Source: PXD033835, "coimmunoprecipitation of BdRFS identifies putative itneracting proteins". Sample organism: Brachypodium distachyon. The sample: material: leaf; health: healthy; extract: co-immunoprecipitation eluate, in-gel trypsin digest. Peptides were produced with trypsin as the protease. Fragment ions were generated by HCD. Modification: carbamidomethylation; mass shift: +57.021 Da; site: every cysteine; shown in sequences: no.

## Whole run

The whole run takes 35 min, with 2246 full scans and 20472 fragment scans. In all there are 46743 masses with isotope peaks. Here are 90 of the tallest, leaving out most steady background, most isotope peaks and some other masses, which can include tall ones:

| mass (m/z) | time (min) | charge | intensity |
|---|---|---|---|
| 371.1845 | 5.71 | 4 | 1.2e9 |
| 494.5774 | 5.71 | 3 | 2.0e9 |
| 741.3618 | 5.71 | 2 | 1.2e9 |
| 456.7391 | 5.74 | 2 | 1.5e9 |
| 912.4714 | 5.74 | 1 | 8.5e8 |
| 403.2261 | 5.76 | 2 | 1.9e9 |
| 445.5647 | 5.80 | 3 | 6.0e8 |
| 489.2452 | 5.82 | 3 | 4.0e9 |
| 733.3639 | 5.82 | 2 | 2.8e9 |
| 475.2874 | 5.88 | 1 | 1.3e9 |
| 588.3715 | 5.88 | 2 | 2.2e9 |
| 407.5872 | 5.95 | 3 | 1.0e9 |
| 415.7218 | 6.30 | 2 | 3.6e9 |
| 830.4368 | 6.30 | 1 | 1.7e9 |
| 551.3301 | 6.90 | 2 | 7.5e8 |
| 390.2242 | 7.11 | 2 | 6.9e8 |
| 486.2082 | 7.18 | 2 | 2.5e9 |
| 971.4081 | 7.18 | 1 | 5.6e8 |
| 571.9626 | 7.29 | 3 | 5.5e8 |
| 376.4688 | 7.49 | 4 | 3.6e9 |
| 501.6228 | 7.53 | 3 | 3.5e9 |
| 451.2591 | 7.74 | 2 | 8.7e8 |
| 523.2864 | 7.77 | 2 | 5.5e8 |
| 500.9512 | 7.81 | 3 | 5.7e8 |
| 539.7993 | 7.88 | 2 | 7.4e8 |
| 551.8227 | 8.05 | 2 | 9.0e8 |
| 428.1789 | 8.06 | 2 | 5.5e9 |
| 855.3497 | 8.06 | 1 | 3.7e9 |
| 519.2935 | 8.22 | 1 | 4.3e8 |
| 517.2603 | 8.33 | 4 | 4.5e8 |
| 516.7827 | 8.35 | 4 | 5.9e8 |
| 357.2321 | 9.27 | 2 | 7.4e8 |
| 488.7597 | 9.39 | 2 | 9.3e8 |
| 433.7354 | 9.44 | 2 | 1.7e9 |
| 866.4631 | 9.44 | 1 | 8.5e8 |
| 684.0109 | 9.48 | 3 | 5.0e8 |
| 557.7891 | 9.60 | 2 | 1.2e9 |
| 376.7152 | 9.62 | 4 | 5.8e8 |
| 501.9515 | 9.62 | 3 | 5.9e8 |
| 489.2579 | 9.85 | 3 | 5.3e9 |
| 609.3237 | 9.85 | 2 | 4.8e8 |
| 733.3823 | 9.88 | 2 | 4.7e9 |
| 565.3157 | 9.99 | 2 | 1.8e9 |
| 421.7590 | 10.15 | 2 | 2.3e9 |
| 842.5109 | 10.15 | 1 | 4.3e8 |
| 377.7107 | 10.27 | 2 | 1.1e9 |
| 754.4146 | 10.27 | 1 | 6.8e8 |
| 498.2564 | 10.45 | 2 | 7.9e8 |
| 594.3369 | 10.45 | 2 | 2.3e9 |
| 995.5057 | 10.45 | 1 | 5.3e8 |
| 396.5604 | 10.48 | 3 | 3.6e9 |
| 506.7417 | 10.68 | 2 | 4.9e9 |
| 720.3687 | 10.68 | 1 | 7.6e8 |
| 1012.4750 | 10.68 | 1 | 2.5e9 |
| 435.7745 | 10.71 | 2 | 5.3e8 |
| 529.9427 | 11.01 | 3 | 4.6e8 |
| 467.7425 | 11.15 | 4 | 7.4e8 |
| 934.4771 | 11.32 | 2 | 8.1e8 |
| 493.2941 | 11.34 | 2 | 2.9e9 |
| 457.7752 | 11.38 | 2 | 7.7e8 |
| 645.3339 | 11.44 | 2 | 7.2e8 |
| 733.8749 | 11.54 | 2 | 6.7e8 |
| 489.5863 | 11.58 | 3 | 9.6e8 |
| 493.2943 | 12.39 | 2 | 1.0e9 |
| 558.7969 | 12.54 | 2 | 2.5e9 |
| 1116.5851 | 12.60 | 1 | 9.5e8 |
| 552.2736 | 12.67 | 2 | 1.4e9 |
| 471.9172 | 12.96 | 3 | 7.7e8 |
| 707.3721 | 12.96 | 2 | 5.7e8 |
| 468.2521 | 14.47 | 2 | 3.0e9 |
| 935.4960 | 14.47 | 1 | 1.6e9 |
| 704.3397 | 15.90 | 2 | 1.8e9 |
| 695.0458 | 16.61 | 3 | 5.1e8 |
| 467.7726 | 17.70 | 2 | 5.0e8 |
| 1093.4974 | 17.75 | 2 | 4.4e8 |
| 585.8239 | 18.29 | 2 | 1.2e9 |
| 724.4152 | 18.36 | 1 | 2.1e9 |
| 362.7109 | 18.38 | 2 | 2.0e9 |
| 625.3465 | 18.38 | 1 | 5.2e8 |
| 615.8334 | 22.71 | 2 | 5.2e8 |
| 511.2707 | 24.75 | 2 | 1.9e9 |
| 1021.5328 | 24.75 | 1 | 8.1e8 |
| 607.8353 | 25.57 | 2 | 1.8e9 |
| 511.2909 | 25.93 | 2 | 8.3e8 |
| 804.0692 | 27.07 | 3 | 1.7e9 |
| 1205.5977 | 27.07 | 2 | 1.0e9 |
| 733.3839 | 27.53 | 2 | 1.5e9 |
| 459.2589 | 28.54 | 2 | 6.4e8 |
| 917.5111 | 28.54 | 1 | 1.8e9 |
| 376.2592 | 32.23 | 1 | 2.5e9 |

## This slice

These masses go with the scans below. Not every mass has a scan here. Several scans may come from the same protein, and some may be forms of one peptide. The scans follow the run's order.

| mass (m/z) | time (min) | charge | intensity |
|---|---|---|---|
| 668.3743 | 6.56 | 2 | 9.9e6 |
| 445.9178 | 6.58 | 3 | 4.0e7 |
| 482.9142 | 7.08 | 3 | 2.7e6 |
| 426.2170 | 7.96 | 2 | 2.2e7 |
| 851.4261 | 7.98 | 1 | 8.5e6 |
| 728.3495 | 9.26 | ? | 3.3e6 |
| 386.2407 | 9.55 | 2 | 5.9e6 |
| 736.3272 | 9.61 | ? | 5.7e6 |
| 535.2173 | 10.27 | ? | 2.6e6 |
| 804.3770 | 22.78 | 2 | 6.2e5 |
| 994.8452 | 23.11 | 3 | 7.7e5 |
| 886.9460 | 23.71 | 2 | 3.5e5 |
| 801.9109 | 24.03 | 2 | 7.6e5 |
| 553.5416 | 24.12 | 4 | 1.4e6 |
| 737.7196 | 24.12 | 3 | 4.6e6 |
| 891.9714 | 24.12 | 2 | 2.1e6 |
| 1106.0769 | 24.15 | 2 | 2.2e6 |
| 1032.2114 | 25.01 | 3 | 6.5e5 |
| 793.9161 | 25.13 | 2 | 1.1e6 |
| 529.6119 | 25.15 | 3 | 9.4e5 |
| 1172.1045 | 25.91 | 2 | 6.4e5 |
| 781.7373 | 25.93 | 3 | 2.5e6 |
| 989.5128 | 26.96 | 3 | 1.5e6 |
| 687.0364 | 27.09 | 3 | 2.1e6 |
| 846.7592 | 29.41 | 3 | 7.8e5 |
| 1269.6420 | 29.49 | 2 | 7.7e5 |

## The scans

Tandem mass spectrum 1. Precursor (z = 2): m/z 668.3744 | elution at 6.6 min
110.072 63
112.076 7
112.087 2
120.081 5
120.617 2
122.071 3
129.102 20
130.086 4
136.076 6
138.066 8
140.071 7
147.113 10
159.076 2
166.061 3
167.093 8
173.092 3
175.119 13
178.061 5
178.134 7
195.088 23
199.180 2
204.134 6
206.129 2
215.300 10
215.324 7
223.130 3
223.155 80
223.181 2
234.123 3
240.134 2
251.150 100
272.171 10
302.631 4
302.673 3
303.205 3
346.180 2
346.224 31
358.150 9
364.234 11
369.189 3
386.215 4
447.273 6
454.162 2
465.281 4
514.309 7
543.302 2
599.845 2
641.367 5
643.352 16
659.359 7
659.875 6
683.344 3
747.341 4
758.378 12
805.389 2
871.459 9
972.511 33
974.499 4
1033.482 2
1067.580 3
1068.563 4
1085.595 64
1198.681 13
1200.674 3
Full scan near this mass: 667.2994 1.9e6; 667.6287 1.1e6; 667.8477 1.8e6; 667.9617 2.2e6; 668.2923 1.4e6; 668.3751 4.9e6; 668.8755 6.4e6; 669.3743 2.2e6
Best hit: HLLTLDEKNPR 0.99
Labelled peaks: 110.072 immonium H; 112.087 immonium R-NH3; 175.119 y1; 223.155 a2; 251.150 b2; 272.171 y2; 346.224 b3-H2O; 364.234 b3; 369.189 y3-NH3; 386.215 y3; 447.273 b4-H2O; 465.281 b4; 514.309 y4; 543.302 y9^2; 599.845 y10^2; 643.352 y5; 758.378 y6; 871.459 y7; 972.511 y8; 1067.580 y9-H2O; 1068.563 y9-NH3; 1085.595 y9; 1198.681 y10

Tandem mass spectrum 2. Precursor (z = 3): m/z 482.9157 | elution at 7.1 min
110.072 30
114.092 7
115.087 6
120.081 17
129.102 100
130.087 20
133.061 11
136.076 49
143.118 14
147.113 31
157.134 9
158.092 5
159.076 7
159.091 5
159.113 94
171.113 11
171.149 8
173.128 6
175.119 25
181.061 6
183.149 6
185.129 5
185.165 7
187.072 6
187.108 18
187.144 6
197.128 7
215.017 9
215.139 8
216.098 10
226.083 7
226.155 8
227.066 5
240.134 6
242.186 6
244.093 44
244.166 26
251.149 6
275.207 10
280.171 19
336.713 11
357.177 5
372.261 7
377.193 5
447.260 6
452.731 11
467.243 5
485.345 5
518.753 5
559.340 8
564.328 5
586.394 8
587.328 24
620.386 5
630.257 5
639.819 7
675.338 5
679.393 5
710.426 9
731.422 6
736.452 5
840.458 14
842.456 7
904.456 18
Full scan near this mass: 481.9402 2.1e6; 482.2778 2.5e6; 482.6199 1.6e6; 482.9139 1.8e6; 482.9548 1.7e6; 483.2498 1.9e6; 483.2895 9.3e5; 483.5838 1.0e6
Best hit: SVDQLPM(+15.99)NVGDKK 0.90
Labelled peaks: 129.102 y1-H2O; 130.087 y1-NH3; 147.113 y1; 159.113 a2; 187.108 b2; 275.207 y2; 357.177 internal DQL; 447.260 y4; 452.731 y8^2; 630.257 internal PM(+15.99)NVGD; 840.458 y8-CH4SO; 904.456 y8

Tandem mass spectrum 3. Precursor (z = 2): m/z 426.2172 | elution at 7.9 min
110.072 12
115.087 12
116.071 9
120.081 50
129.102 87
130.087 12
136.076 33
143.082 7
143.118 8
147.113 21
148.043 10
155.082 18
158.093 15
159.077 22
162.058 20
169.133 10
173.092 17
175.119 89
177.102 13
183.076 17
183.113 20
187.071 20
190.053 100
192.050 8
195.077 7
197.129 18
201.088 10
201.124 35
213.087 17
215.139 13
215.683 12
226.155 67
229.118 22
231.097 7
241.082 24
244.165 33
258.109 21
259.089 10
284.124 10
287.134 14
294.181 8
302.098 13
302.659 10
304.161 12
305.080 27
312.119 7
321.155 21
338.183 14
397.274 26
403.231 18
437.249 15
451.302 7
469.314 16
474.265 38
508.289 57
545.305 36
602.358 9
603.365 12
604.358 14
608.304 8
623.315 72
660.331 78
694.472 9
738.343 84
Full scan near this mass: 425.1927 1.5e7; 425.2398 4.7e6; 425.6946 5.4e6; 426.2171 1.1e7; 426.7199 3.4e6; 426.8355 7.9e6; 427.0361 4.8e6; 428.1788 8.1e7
Best hit: IDDAVYR 0.99
Labelled peaks: 136.076 immonium Y; 158.093 y1-NH3; 175.119 y1; 201.124 a2; 229.118 b2; 302.098 internal DDA; 321.155 y2-NH3; 338.183 y2; 437.249 y3; 508.289 y4; 623.315 y5; 738.343 y6

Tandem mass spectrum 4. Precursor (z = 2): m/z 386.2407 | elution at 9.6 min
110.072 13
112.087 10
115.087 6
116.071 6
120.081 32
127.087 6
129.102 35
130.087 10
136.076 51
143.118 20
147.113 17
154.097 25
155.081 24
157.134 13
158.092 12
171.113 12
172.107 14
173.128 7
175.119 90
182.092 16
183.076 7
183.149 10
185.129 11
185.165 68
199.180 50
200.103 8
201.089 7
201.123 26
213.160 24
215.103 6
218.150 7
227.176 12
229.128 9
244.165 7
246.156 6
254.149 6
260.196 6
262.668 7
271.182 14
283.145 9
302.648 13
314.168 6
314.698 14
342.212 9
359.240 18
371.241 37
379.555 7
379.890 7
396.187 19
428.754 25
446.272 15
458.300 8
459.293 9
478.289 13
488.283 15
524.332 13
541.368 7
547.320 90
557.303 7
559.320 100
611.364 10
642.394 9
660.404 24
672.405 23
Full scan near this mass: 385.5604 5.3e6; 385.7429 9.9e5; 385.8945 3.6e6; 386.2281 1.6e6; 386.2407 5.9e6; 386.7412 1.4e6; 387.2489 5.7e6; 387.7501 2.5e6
Best hit: VLAELAR 0.99
Labelled peaks: 112.087 immonium R-NH3; 158.092 y1-NH3; 175.119 y1; 185.165 a2; 213.160 b2; 229.128 y2-NH3; 246.156 y2; 314.168 internal LAE; 342.212 y3-NH3; 359.240 y3; 488.283 y4; 559.320 y5; 672.405 y6

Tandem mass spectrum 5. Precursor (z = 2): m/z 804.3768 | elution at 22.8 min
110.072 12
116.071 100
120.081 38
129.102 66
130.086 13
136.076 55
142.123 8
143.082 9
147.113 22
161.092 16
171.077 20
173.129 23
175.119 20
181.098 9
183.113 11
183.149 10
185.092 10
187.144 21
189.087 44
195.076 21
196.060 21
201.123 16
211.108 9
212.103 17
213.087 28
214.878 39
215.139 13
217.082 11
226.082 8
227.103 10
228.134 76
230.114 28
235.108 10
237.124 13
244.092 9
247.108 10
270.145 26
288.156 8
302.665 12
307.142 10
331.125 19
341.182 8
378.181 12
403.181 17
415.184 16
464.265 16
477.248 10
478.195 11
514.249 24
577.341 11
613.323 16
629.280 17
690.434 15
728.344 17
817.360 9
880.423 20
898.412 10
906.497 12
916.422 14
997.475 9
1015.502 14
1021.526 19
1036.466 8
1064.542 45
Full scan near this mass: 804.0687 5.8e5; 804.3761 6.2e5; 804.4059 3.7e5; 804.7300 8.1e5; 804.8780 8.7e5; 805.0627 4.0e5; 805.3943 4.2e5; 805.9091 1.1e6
Best hit: STVDPSTEVVFSENP 0.99
Labelled peaks: 116.071 y1; 120.081 immonium F; 161.092 a2; 171.077 b2-H2O; 189.087 b2; 212.103 y2-H2O; 213.087 y2-NH3; 230.114 y2; 270.145 b3-H2O; 288.156 b3; 331.125 internal SEN; 403.181 b4; 415.184 internal PSTE; 478.195 internal FSEN; 514.249 internal PSTEV; 613.323 internal PSTEVV; 817.360 b8; 898.412 b9-H2O; 916.422 b9; 997.475 b10-H2O; 1015.502 b10

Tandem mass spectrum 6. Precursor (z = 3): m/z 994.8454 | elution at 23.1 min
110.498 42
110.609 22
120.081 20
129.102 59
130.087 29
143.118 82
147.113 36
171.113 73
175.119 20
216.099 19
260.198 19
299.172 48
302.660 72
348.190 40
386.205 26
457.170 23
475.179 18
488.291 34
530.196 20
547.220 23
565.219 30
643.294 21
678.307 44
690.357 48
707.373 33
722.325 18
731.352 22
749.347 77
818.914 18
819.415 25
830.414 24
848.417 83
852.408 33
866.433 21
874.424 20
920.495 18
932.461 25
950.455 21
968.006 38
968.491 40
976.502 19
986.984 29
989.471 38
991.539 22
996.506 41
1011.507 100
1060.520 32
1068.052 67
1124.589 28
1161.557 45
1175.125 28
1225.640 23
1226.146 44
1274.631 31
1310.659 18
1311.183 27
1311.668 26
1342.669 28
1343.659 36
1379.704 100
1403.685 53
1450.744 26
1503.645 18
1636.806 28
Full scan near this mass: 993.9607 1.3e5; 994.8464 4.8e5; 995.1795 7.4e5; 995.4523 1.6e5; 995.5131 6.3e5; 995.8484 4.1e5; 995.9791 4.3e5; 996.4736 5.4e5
Best hit: AVQSM(+15.99)TTLISGLQGEAPSGFAGRPYVGGSK 0.99
Labelled peaks: 120.081 immonium F; 129.102 y1-H2O; 130.087 y1-NH3; 143.118 a2; 147.113 y1; 171.113 b2; 216.099 internal QS; 299.172 b3; 348.190 y4; 386.205 b4; 690.357 y14^2; 707.373 y7; 818.914 y17^2; 819.415 y17^2 isotope; 830.414 b8-H2O; 848.417 b8; 874.424 y18-NH3^2; 920.495 y9; 968.006 y20^2; 991.539 y10; 1011.507 y21^2; 1068.052 y22^2; 1124.589 y23^2; 1175.125 y24^2; 1225.640 y25^2; 1226.146 y25^2 isotope; 1342.669 y27^2; 1379.704 y14; 1450.744 y15; 1636.806 y17

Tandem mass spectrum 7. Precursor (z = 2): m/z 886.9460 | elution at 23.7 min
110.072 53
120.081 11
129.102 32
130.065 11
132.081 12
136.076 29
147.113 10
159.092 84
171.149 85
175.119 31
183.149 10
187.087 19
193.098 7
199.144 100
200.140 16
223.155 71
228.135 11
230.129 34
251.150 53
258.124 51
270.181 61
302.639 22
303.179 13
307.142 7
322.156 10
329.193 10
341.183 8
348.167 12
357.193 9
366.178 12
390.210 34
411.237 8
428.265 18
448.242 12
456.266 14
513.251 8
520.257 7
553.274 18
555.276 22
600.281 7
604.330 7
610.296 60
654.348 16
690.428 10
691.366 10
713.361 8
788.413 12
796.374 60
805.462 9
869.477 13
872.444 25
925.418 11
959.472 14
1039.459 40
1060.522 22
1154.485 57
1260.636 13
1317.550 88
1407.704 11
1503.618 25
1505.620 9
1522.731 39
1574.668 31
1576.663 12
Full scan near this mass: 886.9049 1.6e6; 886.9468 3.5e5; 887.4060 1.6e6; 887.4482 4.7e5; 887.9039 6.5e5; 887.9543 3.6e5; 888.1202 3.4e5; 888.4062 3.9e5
Best hit: HIDFSLTSPFGGGQPGR 0.99
Labelled peaks: 110.072 immonium H; 120.081 immonium F; 175.119 y1; 223.155 a2; 251.150 b2; 329.193 y3; 348.167 b3-H2O; 366.178 b3; 513.251 b4; 600.281 b5; 713.361 b6; 872.444 y9; 959.472 y10; 1060.522 y11; 1260.636 y13; 1407.704 y14; 1522.731 y15
Probable co-eluting peptide: VVAWYDNEWGYSQR, charge 2, m/z 886.90; its peaks: 199.144 b2; 270.181 b3; 303.179 y2; 390.210 y3; 553.274 y4; 610.296 y5; 796.374 y6; 925.418 y7; 1039.459 y8; 1154.485 y9; 1317.550 y10; 1574.668 y12

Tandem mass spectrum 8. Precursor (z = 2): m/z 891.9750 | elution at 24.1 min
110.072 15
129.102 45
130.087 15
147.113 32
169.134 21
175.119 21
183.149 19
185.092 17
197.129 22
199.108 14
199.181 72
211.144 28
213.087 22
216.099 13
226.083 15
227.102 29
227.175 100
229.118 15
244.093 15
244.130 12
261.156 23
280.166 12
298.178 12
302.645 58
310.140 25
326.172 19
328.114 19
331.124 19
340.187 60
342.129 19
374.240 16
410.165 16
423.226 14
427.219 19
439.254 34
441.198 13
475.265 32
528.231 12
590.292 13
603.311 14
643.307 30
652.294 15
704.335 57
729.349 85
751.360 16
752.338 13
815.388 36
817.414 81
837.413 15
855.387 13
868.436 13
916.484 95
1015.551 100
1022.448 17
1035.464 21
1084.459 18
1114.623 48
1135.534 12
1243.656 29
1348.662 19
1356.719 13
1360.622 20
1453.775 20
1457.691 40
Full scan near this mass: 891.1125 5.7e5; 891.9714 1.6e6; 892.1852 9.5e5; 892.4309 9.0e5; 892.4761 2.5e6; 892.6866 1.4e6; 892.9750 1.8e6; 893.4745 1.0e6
Best hit: IIVPPDIGYPDNDLNK 0.99
Labelled peaks: 129.102 y1-H2O; 130.087 y1-NH3; 147.113 y1; 199.181 a2; 227.175 b2; 244.130 y2-NH3; 261.156 y2; 310.140 internal PPD; 326.172 internal PDI; 374.240 y3; 423.226 internal PPDI; 603.311 y5; 643.307 internal PPDIGY; 729.349 y13^2; 815.388 y7; 1457.691 y13

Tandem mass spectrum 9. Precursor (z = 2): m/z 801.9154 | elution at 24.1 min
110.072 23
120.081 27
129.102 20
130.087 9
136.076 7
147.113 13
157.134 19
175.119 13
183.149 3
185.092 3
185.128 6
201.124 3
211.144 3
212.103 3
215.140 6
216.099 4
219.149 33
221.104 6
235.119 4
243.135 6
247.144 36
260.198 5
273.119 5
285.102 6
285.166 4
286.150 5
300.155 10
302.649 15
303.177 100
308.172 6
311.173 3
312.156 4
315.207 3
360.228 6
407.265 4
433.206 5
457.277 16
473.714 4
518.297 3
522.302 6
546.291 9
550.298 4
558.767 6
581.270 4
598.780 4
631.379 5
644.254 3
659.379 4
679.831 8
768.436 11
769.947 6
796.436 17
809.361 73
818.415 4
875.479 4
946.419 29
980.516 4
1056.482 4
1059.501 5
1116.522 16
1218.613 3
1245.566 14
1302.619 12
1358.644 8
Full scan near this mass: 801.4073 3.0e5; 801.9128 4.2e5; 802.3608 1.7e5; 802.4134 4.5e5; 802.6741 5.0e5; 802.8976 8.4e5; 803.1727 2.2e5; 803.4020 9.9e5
Best hit: M(+15.99)HANHFLITDFLK 0.90
Labelled peaks: 110.072 immonium H; 120.081 immonium F; 129.102 y1-H2O; 130.087 y1-NH3; 147.113 y1; 221.104 b2-CH4SO; 260.198 y2; 285.102 b2; 407.265 y3; 598.780 b10^2

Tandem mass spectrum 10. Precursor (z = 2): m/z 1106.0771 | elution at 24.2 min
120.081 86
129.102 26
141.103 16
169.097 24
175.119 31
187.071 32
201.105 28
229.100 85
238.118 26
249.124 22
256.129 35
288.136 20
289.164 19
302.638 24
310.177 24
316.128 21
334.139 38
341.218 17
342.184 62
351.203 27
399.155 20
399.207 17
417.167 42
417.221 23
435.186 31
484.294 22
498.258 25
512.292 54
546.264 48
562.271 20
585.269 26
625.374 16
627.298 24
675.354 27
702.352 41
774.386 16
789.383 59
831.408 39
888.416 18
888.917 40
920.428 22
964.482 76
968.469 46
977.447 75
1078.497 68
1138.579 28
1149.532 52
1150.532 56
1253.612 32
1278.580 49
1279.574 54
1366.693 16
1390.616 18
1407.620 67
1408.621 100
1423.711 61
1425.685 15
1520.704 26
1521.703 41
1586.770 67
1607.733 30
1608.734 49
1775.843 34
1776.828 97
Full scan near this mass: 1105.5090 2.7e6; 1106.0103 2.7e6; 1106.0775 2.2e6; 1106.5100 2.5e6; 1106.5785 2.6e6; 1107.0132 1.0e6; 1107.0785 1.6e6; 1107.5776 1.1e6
Best hit: LGIPMIYGIDAVHGHNNVYK 0.99
Labelled peaks: 129.102 y1-H2O; 310.177 y2; 342.184 internal IPM; 399.207 internal GIPM; 484.294 a5; 512.292 b5; 562.271 internal PMIYG; 625.374 b6; 627.298 y11^2; 675.354 internal PMIYGI; 774.386 y6; 831.408 y7; 964.482 y17^2; 968.469 y8; 1138.579 y10; 1253.612 y11; 1366.693 y12; 1423.711 y13; 1586.770 y14
Probable co-eluting peptide: EGFTPASIEEATGMSGVEQNR, charge 2, m/z 1105.51; its peaks: 175.119 y1; 187.071 b2; 289.164 y2; 334.139 b3; 417.221 y3; 435.186 b4; 546.264 y4; 702.352 y6; 789.383 y7; 920.428 y8; 977.447 y9; 1078.497 y10; 1149.532 y11; 1278.580 y12; 1407.620 y13; 1520.704 y14; 1607.733 y15

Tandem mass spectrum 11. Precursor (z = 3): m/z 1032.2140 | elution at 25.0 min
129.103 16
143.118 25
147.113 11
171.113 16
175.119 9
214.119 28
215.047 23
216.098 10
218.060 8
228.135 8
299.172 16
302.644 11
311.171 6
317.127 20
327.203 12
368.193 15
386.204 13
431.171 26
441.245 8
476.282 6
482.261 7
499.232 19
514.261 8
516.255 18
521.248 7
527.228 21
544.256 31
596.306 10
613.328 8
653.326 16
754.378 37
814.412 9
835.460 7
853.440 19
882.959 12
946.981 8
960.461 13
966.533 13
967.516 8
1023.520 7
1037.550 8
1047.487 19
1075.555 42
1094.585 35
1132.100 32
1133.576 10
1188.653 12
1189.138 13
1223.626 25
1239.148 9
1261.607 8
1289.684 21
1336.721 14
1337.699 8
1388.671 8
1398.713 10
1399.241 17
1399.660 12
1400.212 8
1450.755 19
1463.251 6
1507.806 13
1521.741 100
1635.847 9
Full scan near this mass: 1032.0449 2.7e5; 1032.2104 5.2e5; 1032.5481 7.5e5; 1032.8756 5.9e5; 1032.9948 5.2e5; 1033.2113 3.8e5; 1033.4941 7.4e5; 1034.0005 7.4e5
Relative to scan 6, this peptide measures about 112.11 Da heavier. Recurring here: scan 6's b2, b3, b4 and y1. Moved by the same mass, divided by the ion's charge: that scan's y27^2 to 1398.713 (y28^2 here).
Best hit: AVQSMTTLISGLQGEAPSGFAGRPYVGGSKK 0.90
Labelled peaks: 129.103 y1-H2O; 143.118 a2; 147.113 y1; 171.113 b2; 299.172 b3; 368.193 b4-H2O; 386.204 b4; 476.282 y5; 499.232 b5-H2O; 814.412 b8-H2O; 835.460 y8; 882.959 y18^2; 946.981 y19^2; 1023.520 y21-NH3^2; 1075.555 y22^2; 1132.100 y23^2; 1188.653 y24^2; 1239.148 y25^2; 1289.684 y26^2; 1398.713 y28^2; 1507.806 y15
Probable co-eluting peptide: VNLTNANLEGALVTGNTSFK, charge 2, m/z 1032.05; its peaks: 214.119 b2; 327.203 b3; 482.261 y4; 596.306 y5; 613.328 b6; 653.326 y6; 754.378 y7; 853.440 y8; 1094.585 y11; 1223.626 y12; 1450.755 y14

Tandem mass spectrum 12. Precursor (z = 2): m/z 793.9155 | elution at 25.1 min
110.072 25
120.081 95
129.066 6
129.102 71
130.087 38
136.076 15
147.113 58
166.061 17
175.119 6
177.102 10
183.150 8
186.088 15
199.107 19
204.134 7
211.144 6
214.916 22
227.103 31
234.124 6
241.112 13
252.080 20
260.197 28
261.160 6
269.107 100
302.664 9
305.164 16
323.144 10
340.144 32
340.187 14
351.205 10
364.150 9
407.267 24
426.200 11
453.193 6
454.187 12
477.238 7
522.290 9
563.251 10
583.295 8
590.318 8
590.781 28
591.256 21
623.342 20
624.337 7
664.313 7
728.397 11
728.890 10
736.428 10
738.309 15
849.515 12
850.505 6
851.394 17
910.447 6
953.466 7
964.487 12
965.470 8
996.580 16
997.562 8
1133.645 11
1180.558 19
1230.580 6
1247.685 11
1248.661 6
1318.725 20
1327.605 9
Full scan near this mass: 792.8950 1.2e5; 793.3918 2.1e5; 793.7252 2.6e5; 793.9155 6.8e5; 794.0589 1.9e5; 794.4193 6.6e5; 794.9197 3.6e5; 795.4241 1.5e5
Relative to scan 9, the neutral mass is about 16.00 Da lighter. Recurring here: scan 9's y1, y2 and y3. Shifted by that mass, divided by the ion's charge: that scan's b2 to 269.107, b10^2 to 590.781.
Best hit: MHANHFLITDFLK 0.99
Labelled peaks: 110.072 immonium H; 120.081 immonium F; 129.102 y1-H2O; 130.087 y1-NH3; 147.113 y1; 186.088 internal AN; 241.112 a2; 260.197 y2; 261.160 internal FL; 269.107 b2; 323.144 internal HAN; 340.144 b3; 364.150 internal TDF; 407.267 y3; 426.200 b7^2; 454.187 b4; 477.238 internal ITDF; 522.290 y4; 563.251 a5; 590.781 b10^2; 591.256 b5; 623.342 y5; 624.337 y10^2; 664.313 b11^2; 728.397 y12^2; 736.428 y6; 738.309 b6; 849.515 y7; 851.394 b7; 964.487 b8; 996.580 y8; 1133.645 y9; 1180.558 b10; 1247.685 y10; 1318.725 y11; 1327.605 b11

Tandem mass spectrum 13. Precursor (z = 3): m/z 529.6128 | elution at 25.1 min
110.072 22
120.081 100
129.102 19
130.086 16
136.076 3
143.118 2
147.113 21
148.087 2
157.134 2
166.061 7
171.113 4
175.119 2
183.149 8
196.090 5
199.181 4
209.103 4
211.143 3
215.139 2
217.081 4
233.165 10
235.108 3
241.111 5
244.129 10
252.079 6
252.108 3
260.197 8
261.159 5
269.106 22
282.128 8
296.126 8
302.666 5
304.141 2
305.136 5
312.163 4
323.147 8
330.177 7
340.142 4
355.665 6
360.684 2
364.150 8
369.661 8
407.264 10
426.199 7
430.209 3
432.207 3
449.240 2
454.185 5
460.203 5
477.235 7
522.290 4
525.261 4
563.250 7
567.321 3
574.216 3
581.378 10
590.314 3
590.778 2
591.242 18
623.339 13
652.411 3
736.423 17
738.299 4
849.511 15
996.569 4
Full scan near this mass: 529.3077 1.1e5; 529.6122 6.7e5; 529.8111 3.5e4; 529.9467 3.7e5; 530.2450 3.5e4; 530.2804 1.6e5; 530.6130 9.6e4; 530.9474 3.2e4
The same neutral mass as scan 12, at another charge and at about the same time. Shared peaks include scan 12's y1, y2, y3, y4, y5, y6, y7 and y8.
Best hit: MHANHFLITDFLK 0.99
Labelled peaks: 110.072 immonium H; 120.081 immonium F; 129.102 y1-H2O; 130.086 y1-NH3; 147.113 y1; 209.103 internal HA; 215.139 internal IT; 217.081 internal TD; 233.165 internal FL-CO; 241.111 a2; 252.108 internal NH; 260.197 y2; 261.159 internal FL; 269.106 b2; 296.126 b5^2; 323.147 internal HAN; 340.142 b3; 364.150 internal TDF; 369.661 b6^2; 407.264 y3; 426.199 b7^2; 454.185 b4; 460.203 internal HANH; 477.235 internal ITDF; 522.290 y4; 563.250 a5; 567.321 y9^2; 574.216 b5-NH3; 590.778 b10^2; 591.242 b5; 623.339 y5; 736.423 y6; 849.511 y7; 996.569 y8

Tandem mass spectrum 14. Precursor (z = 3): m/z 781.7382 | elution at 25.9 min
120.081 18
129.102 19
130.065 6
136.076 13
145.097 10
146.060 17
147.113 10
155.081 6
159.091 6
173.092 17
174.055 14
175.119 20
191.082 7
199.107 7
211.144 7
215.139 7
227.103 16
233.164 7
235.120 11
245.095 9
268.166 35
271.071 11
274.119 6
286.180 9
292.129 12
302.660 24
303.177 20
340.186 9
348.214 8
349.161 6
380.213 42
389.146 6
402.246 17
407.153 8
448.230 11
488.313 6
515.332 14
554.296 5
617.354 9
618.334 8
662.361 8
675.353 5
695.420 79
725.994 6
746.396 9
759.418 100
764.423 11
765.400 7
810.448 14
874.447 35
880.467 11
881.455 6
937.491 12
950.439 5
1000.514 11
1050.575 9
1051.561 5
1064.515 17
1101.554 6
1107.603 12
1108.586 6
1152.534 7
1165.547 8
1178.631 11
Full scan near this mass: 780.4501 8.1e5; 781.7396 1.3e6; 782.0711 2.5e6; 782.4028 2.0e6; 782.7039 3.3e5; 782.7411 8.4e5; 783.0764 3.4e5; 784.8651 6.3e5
Best hit: ATIFPHNVGLGATW(+3.99)DPM(+15.99)LVQR 0.90
Labelled peaks: 120.081 immonium F; 145.097 a2; 155.081 b2-H2O; 159.091 immonium W; 173.092 b2; 175.119 y1; 215.139 internal TI; 235.120 internal PH; 245.095 internal PM(+15.99); 268.166 b3-H2O; 274.119 internal TW(+3.99)-H2O; 286.180 b3; 292.129 internal TW(+3.99); 303.177 y2; 348.214 y6-CH4SO^2; 349.161 internal PHN; 380.213 y6^2; 402.246 y3; 448.230 internal PHNV; 515.332 y4; 554.296 b11^2; 618.334 internal PHNVGL; 662.361 y5; 695.420 y6-CH4SO; 759.418 y6; 810.448 y7-CH4SO; 874.447 y7; 880.467 b8; 937.491 b9; 1050.575 b10; 1064.515 y8; 1107.603 b11; 1178.631 b12

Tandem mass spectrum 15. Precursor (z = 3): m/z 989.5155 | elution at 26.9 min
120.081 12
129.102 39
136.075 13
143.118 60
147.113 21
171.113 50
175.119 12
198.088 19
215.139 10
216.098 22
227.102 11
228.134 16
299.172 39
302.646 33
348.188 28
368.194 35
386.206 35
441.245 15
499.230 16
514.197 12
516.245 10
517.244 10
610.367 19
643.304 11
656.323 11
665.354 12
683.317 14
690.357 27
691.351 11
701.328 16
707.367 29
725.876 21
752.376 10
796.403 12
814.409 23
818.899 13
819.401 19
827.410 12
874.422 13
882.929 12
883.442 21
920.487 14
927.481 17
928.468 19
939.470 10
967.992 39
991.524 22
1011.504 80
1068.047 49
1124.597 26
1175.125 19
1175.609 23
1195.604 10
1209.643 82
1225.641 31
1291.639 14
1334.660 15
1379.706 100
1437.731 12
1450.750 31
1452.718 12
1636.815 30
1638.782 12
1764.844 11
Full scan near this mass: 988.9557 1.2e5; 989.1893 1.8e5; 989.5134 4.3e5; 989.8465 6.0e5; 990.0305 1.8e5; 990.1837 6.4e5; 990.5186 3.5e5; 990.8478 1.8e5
Relative to scan 6, this peptide measures about 15.99 Da lighter. Recurring here: scan 6's y17, y17^2, y20^2, y21^2, y22^2, y23^2, y24^2 and y25^2. Moved by the same mass, divided by the ion's charge: scan 6's y27^2 to 1334.660.
Best hit: AVQSMTTLISGLQGEAPSGFAGRPYVGGSK 0.90
Labelled peaks: 120.081 immonium F; 129.102 y1-H2O; 136.075 immonium Y; 143.118 a2; 147.113 y1; 171.113 b2; 198.088 internal QS-H2O; 215.139 internal TL; 216.098 internal QS; 228.134 internal VQ; 299.172 b3; 348.188 y4; 368.194 b4-H2O; 386.206 b4; 499.230 b5-H2O; 517.244 b5; 690.357 y14^2; 701.328 b7-H2O; 707.367 y7; 725.876 y15^2; 814.409 b8-H2O; 818.899 y17^2; 819.401 y17^2 isotope; 874.422 y18-NH3^2; 882.929 y18^2; 920.487 y9; 927.481 b9-H2O; 928.468 b9-NH3; 939.470 y19^2; 967.992 y20^2; 991.524 y10; 1011.504 y21^2; 1068.047 y22^2; 1124.597 y23^2; 1175.125 y24^2; 1195.604 y12; 1225.641 y25^2; 1334.660 y27^2; 1379.706 y14; 1450.750 y15; 1636.815 y17; 1764.844 y18

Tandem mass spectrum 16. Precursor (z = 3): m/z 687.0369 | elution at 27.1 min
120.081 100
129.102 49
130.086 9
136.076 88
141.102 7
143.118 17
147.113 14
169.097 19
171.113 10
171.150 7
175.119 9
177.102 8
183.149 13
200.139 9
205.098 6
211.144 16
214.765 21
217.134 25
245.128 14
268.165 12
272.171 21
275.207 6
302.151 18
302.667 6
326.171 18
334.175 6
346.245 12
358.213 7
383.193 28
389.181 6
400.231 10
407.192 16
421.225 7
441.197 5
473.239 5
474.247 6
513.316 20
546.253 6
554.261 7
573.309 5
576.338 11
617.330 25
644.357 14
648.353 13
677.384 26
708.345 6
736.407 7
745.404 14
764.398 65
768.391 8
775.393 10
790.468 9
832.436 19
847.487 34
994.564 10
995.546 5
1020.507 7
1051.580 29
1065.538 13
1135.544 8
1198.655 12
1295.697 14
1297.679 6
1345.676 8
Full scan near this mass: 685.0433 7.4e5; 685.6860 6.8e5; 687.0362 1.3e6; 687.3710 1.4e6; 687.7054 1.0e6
Best hit: KYDPLFPFGFGLTTEAKK 0.99
Labelled peaks: 120.081 immonium F; 129.102 y1-H2O; 130.086 y1-NH3; 136.076 immonium Y; 143.118 internal GL-CO; 147.113 y1; 171.113 internal GL; 177.102 internal FG-CO; 183.149 internal PL-CO; 200.139 internal AK; 205.098 internal FG; 211.144 internal PL; 217.134 internal FP-CO; 245.128 internal FP; 275.207 y2; 302.151 internal PFG; 326.171 internal DPL; 346.245 y3; 358.213 internal PLF; 389.181 b3-H2O; 407.192 b3; 473.239 internal DPLF; 576.338 y5; 617.330 b5; 648.353 y12^2; 677.384 y6; 736.407 a6; 764.398 b6; 790.468 y7; 847.487 y8; 994.564 y9; 1051.580 y10; 1065.538 b9; 1198.655 y11; 1295.697 y12

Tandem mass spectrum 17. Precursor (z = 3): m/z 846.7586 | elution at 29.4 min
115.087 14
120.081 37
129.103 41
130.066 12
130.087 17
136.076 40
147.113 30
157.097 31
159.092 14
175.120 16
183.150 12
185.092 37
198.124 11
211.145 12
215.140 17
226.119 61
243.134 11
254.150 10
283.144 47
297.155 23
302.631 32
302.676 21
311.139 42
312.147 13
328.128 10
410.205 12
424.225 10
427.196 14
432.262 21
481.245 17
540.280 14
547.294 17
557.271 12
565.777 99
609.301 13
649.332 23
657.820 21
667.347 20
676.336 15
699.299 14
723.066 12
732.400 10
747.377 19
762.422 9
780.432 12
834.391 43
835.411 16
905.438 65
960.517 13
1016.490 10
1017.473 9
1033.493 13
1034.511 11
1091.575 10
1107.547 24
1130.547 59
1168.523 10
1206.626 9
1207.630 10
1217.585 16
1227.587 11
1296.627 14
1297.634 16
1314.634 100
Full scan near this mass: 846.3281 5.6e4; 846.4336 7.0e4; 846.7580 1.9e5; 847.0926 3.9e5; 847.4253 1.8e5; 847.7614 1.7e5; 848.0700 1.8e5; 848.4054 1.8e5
Best hit: YFIGSVLSGGGSVPSPQASAEDWVK 0.99
Labelled peaks: 120.081 immonium F; 129.103 y1-H2O; 130.087 y1-NH3; 136.076 immonium Y; 147.113 y1; 157.097 internal PS-CO; 159.092 immonium W; 185.092 internal PS; 198.124 internal PQ-CO; 226.119 internal PQ; 283.144 a2; 297.155 internal PQA; 311.139 b2; 410.205 internal PSPQ; 424.225 b3; 432.262 y3; 481.245 b4; 547.294 y4; 557.271 y10-NH3^2; 565.777 y10^2; 609.301 y11^2; 649.332 b6-H2O; 657.820 y12^2; 667.347 b6; 676.336 y5; 747.377 y6; 762.422 b7-H2O; 780.432 b7; 834.391 y7; 905.438 y8; 1033.493 y9; 1107.547 b12-H2O; 1130.547 y10; 1206.626 b13-H2O; 1207.630 b13-H2O isotope; 1217.585 y11; 1296.627 y12-H2O; 1297.634 y12-H2O isotope; 1314.634 y12

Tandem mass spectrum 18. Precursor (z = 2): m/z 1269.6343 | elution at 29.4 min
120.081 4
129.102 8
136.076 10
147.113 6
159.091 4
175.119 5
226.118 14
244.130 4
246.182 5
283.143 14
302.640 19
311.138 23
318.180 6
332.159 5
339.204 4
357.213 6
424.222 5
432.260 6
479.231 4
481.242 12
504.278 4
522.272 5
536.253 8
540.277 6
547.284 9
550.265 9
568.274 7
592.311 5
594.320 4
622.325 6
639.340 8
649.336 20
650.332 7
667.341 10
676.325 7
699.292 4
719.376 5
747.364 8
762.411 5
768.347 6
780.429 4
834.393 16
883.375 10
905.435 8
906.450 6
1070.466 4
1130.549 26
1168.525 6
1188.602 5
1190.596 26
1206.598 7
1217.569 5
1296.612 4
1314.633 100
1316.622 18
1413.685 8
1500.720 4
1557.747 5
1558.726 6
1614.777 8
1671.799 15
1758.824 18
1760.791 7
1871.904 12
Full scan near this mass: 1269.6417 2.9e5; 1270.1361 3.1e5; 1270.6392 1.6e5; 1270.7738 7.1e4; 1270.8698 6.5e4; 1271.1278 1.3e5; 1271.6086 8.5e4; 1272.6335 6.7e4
Same neutral mass as scan 17, in a different charge state and at about the same time. Recurring here: scan 17's y4, y5, y6, y7, y8, y10, y11 and y12.
Best hit: YFIGSVLSGGGSVPSPQASAEDWVK 0.99
Labelled peaks: 120.081 immonium F; 129.102 y1-H2O; 136.076 immonium Y; 147.113 y1; 159.091 immonium W; 226.118 internal PQ; 244.130 internal GSV; 246.182 y2; 283.143 a2; 311.138 b2; 318.180 internal FIG; 357.213 internal IGSV; 424.222 b3; 432.260 y3; 481.242 b4; 540.277 a5; 547.284 y4; 550.265 b5-H2O; 568.274 b5; 649.336 b6-H2O; 667.341 b6; 676.325 y5; 747.364 y6; 762.411 b7-H2O; 780.429 b7; 834.393 y7; 905.435 y8; 1130.549 y10; 1206.598 b13-H2O; 1217.569 y11; 1296.612 y12-H2O; 1314.633 y12; 1413.685 y13; 1500.720 y14; 1557.747 y15; 1614.777 y16; 1671.799 y17; 1758.824 y18; 1871.904 y19

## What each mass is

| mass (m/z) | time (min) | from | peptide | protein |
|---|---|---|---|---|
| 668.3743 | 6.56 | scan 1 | HLLTLDEKNPR | 30S ribosomal protein S4, chloroplastic (I1IIB4) |
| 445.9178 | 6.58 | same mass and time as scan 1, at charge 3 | HLLTLDEKNPR | 30S ribosomal protein S4, chloroplastic (I1IIB4) |
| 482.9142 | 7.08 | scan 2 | SVDQLPM(+15.99)NVGDKK | Beta-glucosidase (I1GNA2) |
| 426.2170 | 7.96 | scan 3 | IDDAVYR | Beta-glucosidase (I1GNA2) |
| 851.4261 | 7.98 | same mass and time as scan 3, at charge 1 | IDDAVYR | Beta-glucosidase (I1GNA2) |
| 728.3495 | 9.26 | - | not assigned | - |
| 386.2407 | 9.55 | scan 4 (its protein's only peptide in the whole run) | VLAELAR | Geranylgeranyl pyrophosphate synthase (I1ICG2) (rests on one peptide) |
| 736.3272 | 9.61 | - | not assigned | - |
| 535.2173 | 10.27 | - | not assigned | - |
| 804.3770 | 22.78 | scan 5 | STVDPSTEVVFSENP | Beta-glucosidase (I1GNA2) |
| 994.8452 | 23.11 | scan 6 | AVQSM(+15.99)TTLISGLQGEAPSGFAGRPYVGGSK | Beta-glucosidase (I1GNA2) |
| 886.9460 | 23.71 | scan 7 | HIDFSLTSPFGGGQPGR | 30S ribosomal protein S4, chloroplastic (I1IIB4) |
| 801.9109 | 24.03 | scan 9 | M(+15.99)HANHFLITDFLK | Beta-glucosidase (I1GNA2) |
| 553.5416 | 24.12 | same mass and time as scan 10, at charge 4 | LGIPMIYGIDAVHGHNNVYK | Beta-glucosidase (I1GNA2) |
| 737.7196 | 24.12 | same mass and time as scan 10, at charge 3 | LGIPMIYGIDAVHGHNNVYK | Beta-glucosidase (I1GNA2) |
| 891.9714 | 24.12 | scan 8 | IIVPPDIGYPDNDLNK | peptidylprolyl isomerase (A0A0Q3E2B0) |
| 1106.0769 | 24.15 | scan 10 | LGIPMIYGIDAVHGHNNVYK | Beta-glucosidase (I1GNA2) |
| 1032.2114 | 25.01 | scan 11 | AVQSMTTLISGLQGEAPSGFAGRPYVGGSKK | Beta-glucosidase (I1GNA2) |
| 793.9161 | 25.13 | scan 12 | MHANHFLITDFLK | Beta-glucosidase (I1GNA2) |
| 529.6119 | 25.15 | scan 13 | MHANHFLITDFLK | Beta-glucosidase (I1GNA2) |
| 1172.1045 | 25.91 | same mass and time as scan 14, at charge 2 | ATIFPHNVGLGATW(+3.99)DPM(+15.99)LVQR | Beta-glucosidase (I1GNA2) |
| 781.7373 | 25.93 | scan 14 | ATIFPHNVGLGATW(+3.99)DPM(+15.99)LVQR | Beta-glucosidase (I1GNA2) |
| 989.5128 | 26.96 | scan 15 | AVQSMTTLISGLQGEAPSGFAGRPYVGGSK | Beta-glucosidase (I1GNA2) |
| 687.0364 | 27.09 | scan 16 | KYDPLFPFGFGLTTEAKK | Beta-glucosidase (I1GNA2) |
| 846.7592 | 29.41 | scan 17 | YFIGSVLSGGGSVPSPQASAEDWVK | Beta-glucosidase (I1GNA2) |
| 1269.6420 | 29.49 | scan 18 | YFIGSVLSGGGSVPSPQASAEDWVK | Beta-glucosidase (I1GNA2) |

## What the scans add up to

- Scans 1 and 7: 2 peptides of 30S ribosomal protein S4, chloroplastic (LOC100832267, I1IIB4). These scans cover residues 60-70 and 157-173 of its 195 residues.
- Scans 2, 3, 5, 6, 9, 10, 11, 12, 13, 14, 15, 16, 17 and 18: 10 peptides of Beta-glucosidase (LOC100822901, I1GNA2). These scans cover residues 70-94, 108-148, 191-221, 282-294, 363-369, 474-488 and 595-624 of its 624 residues.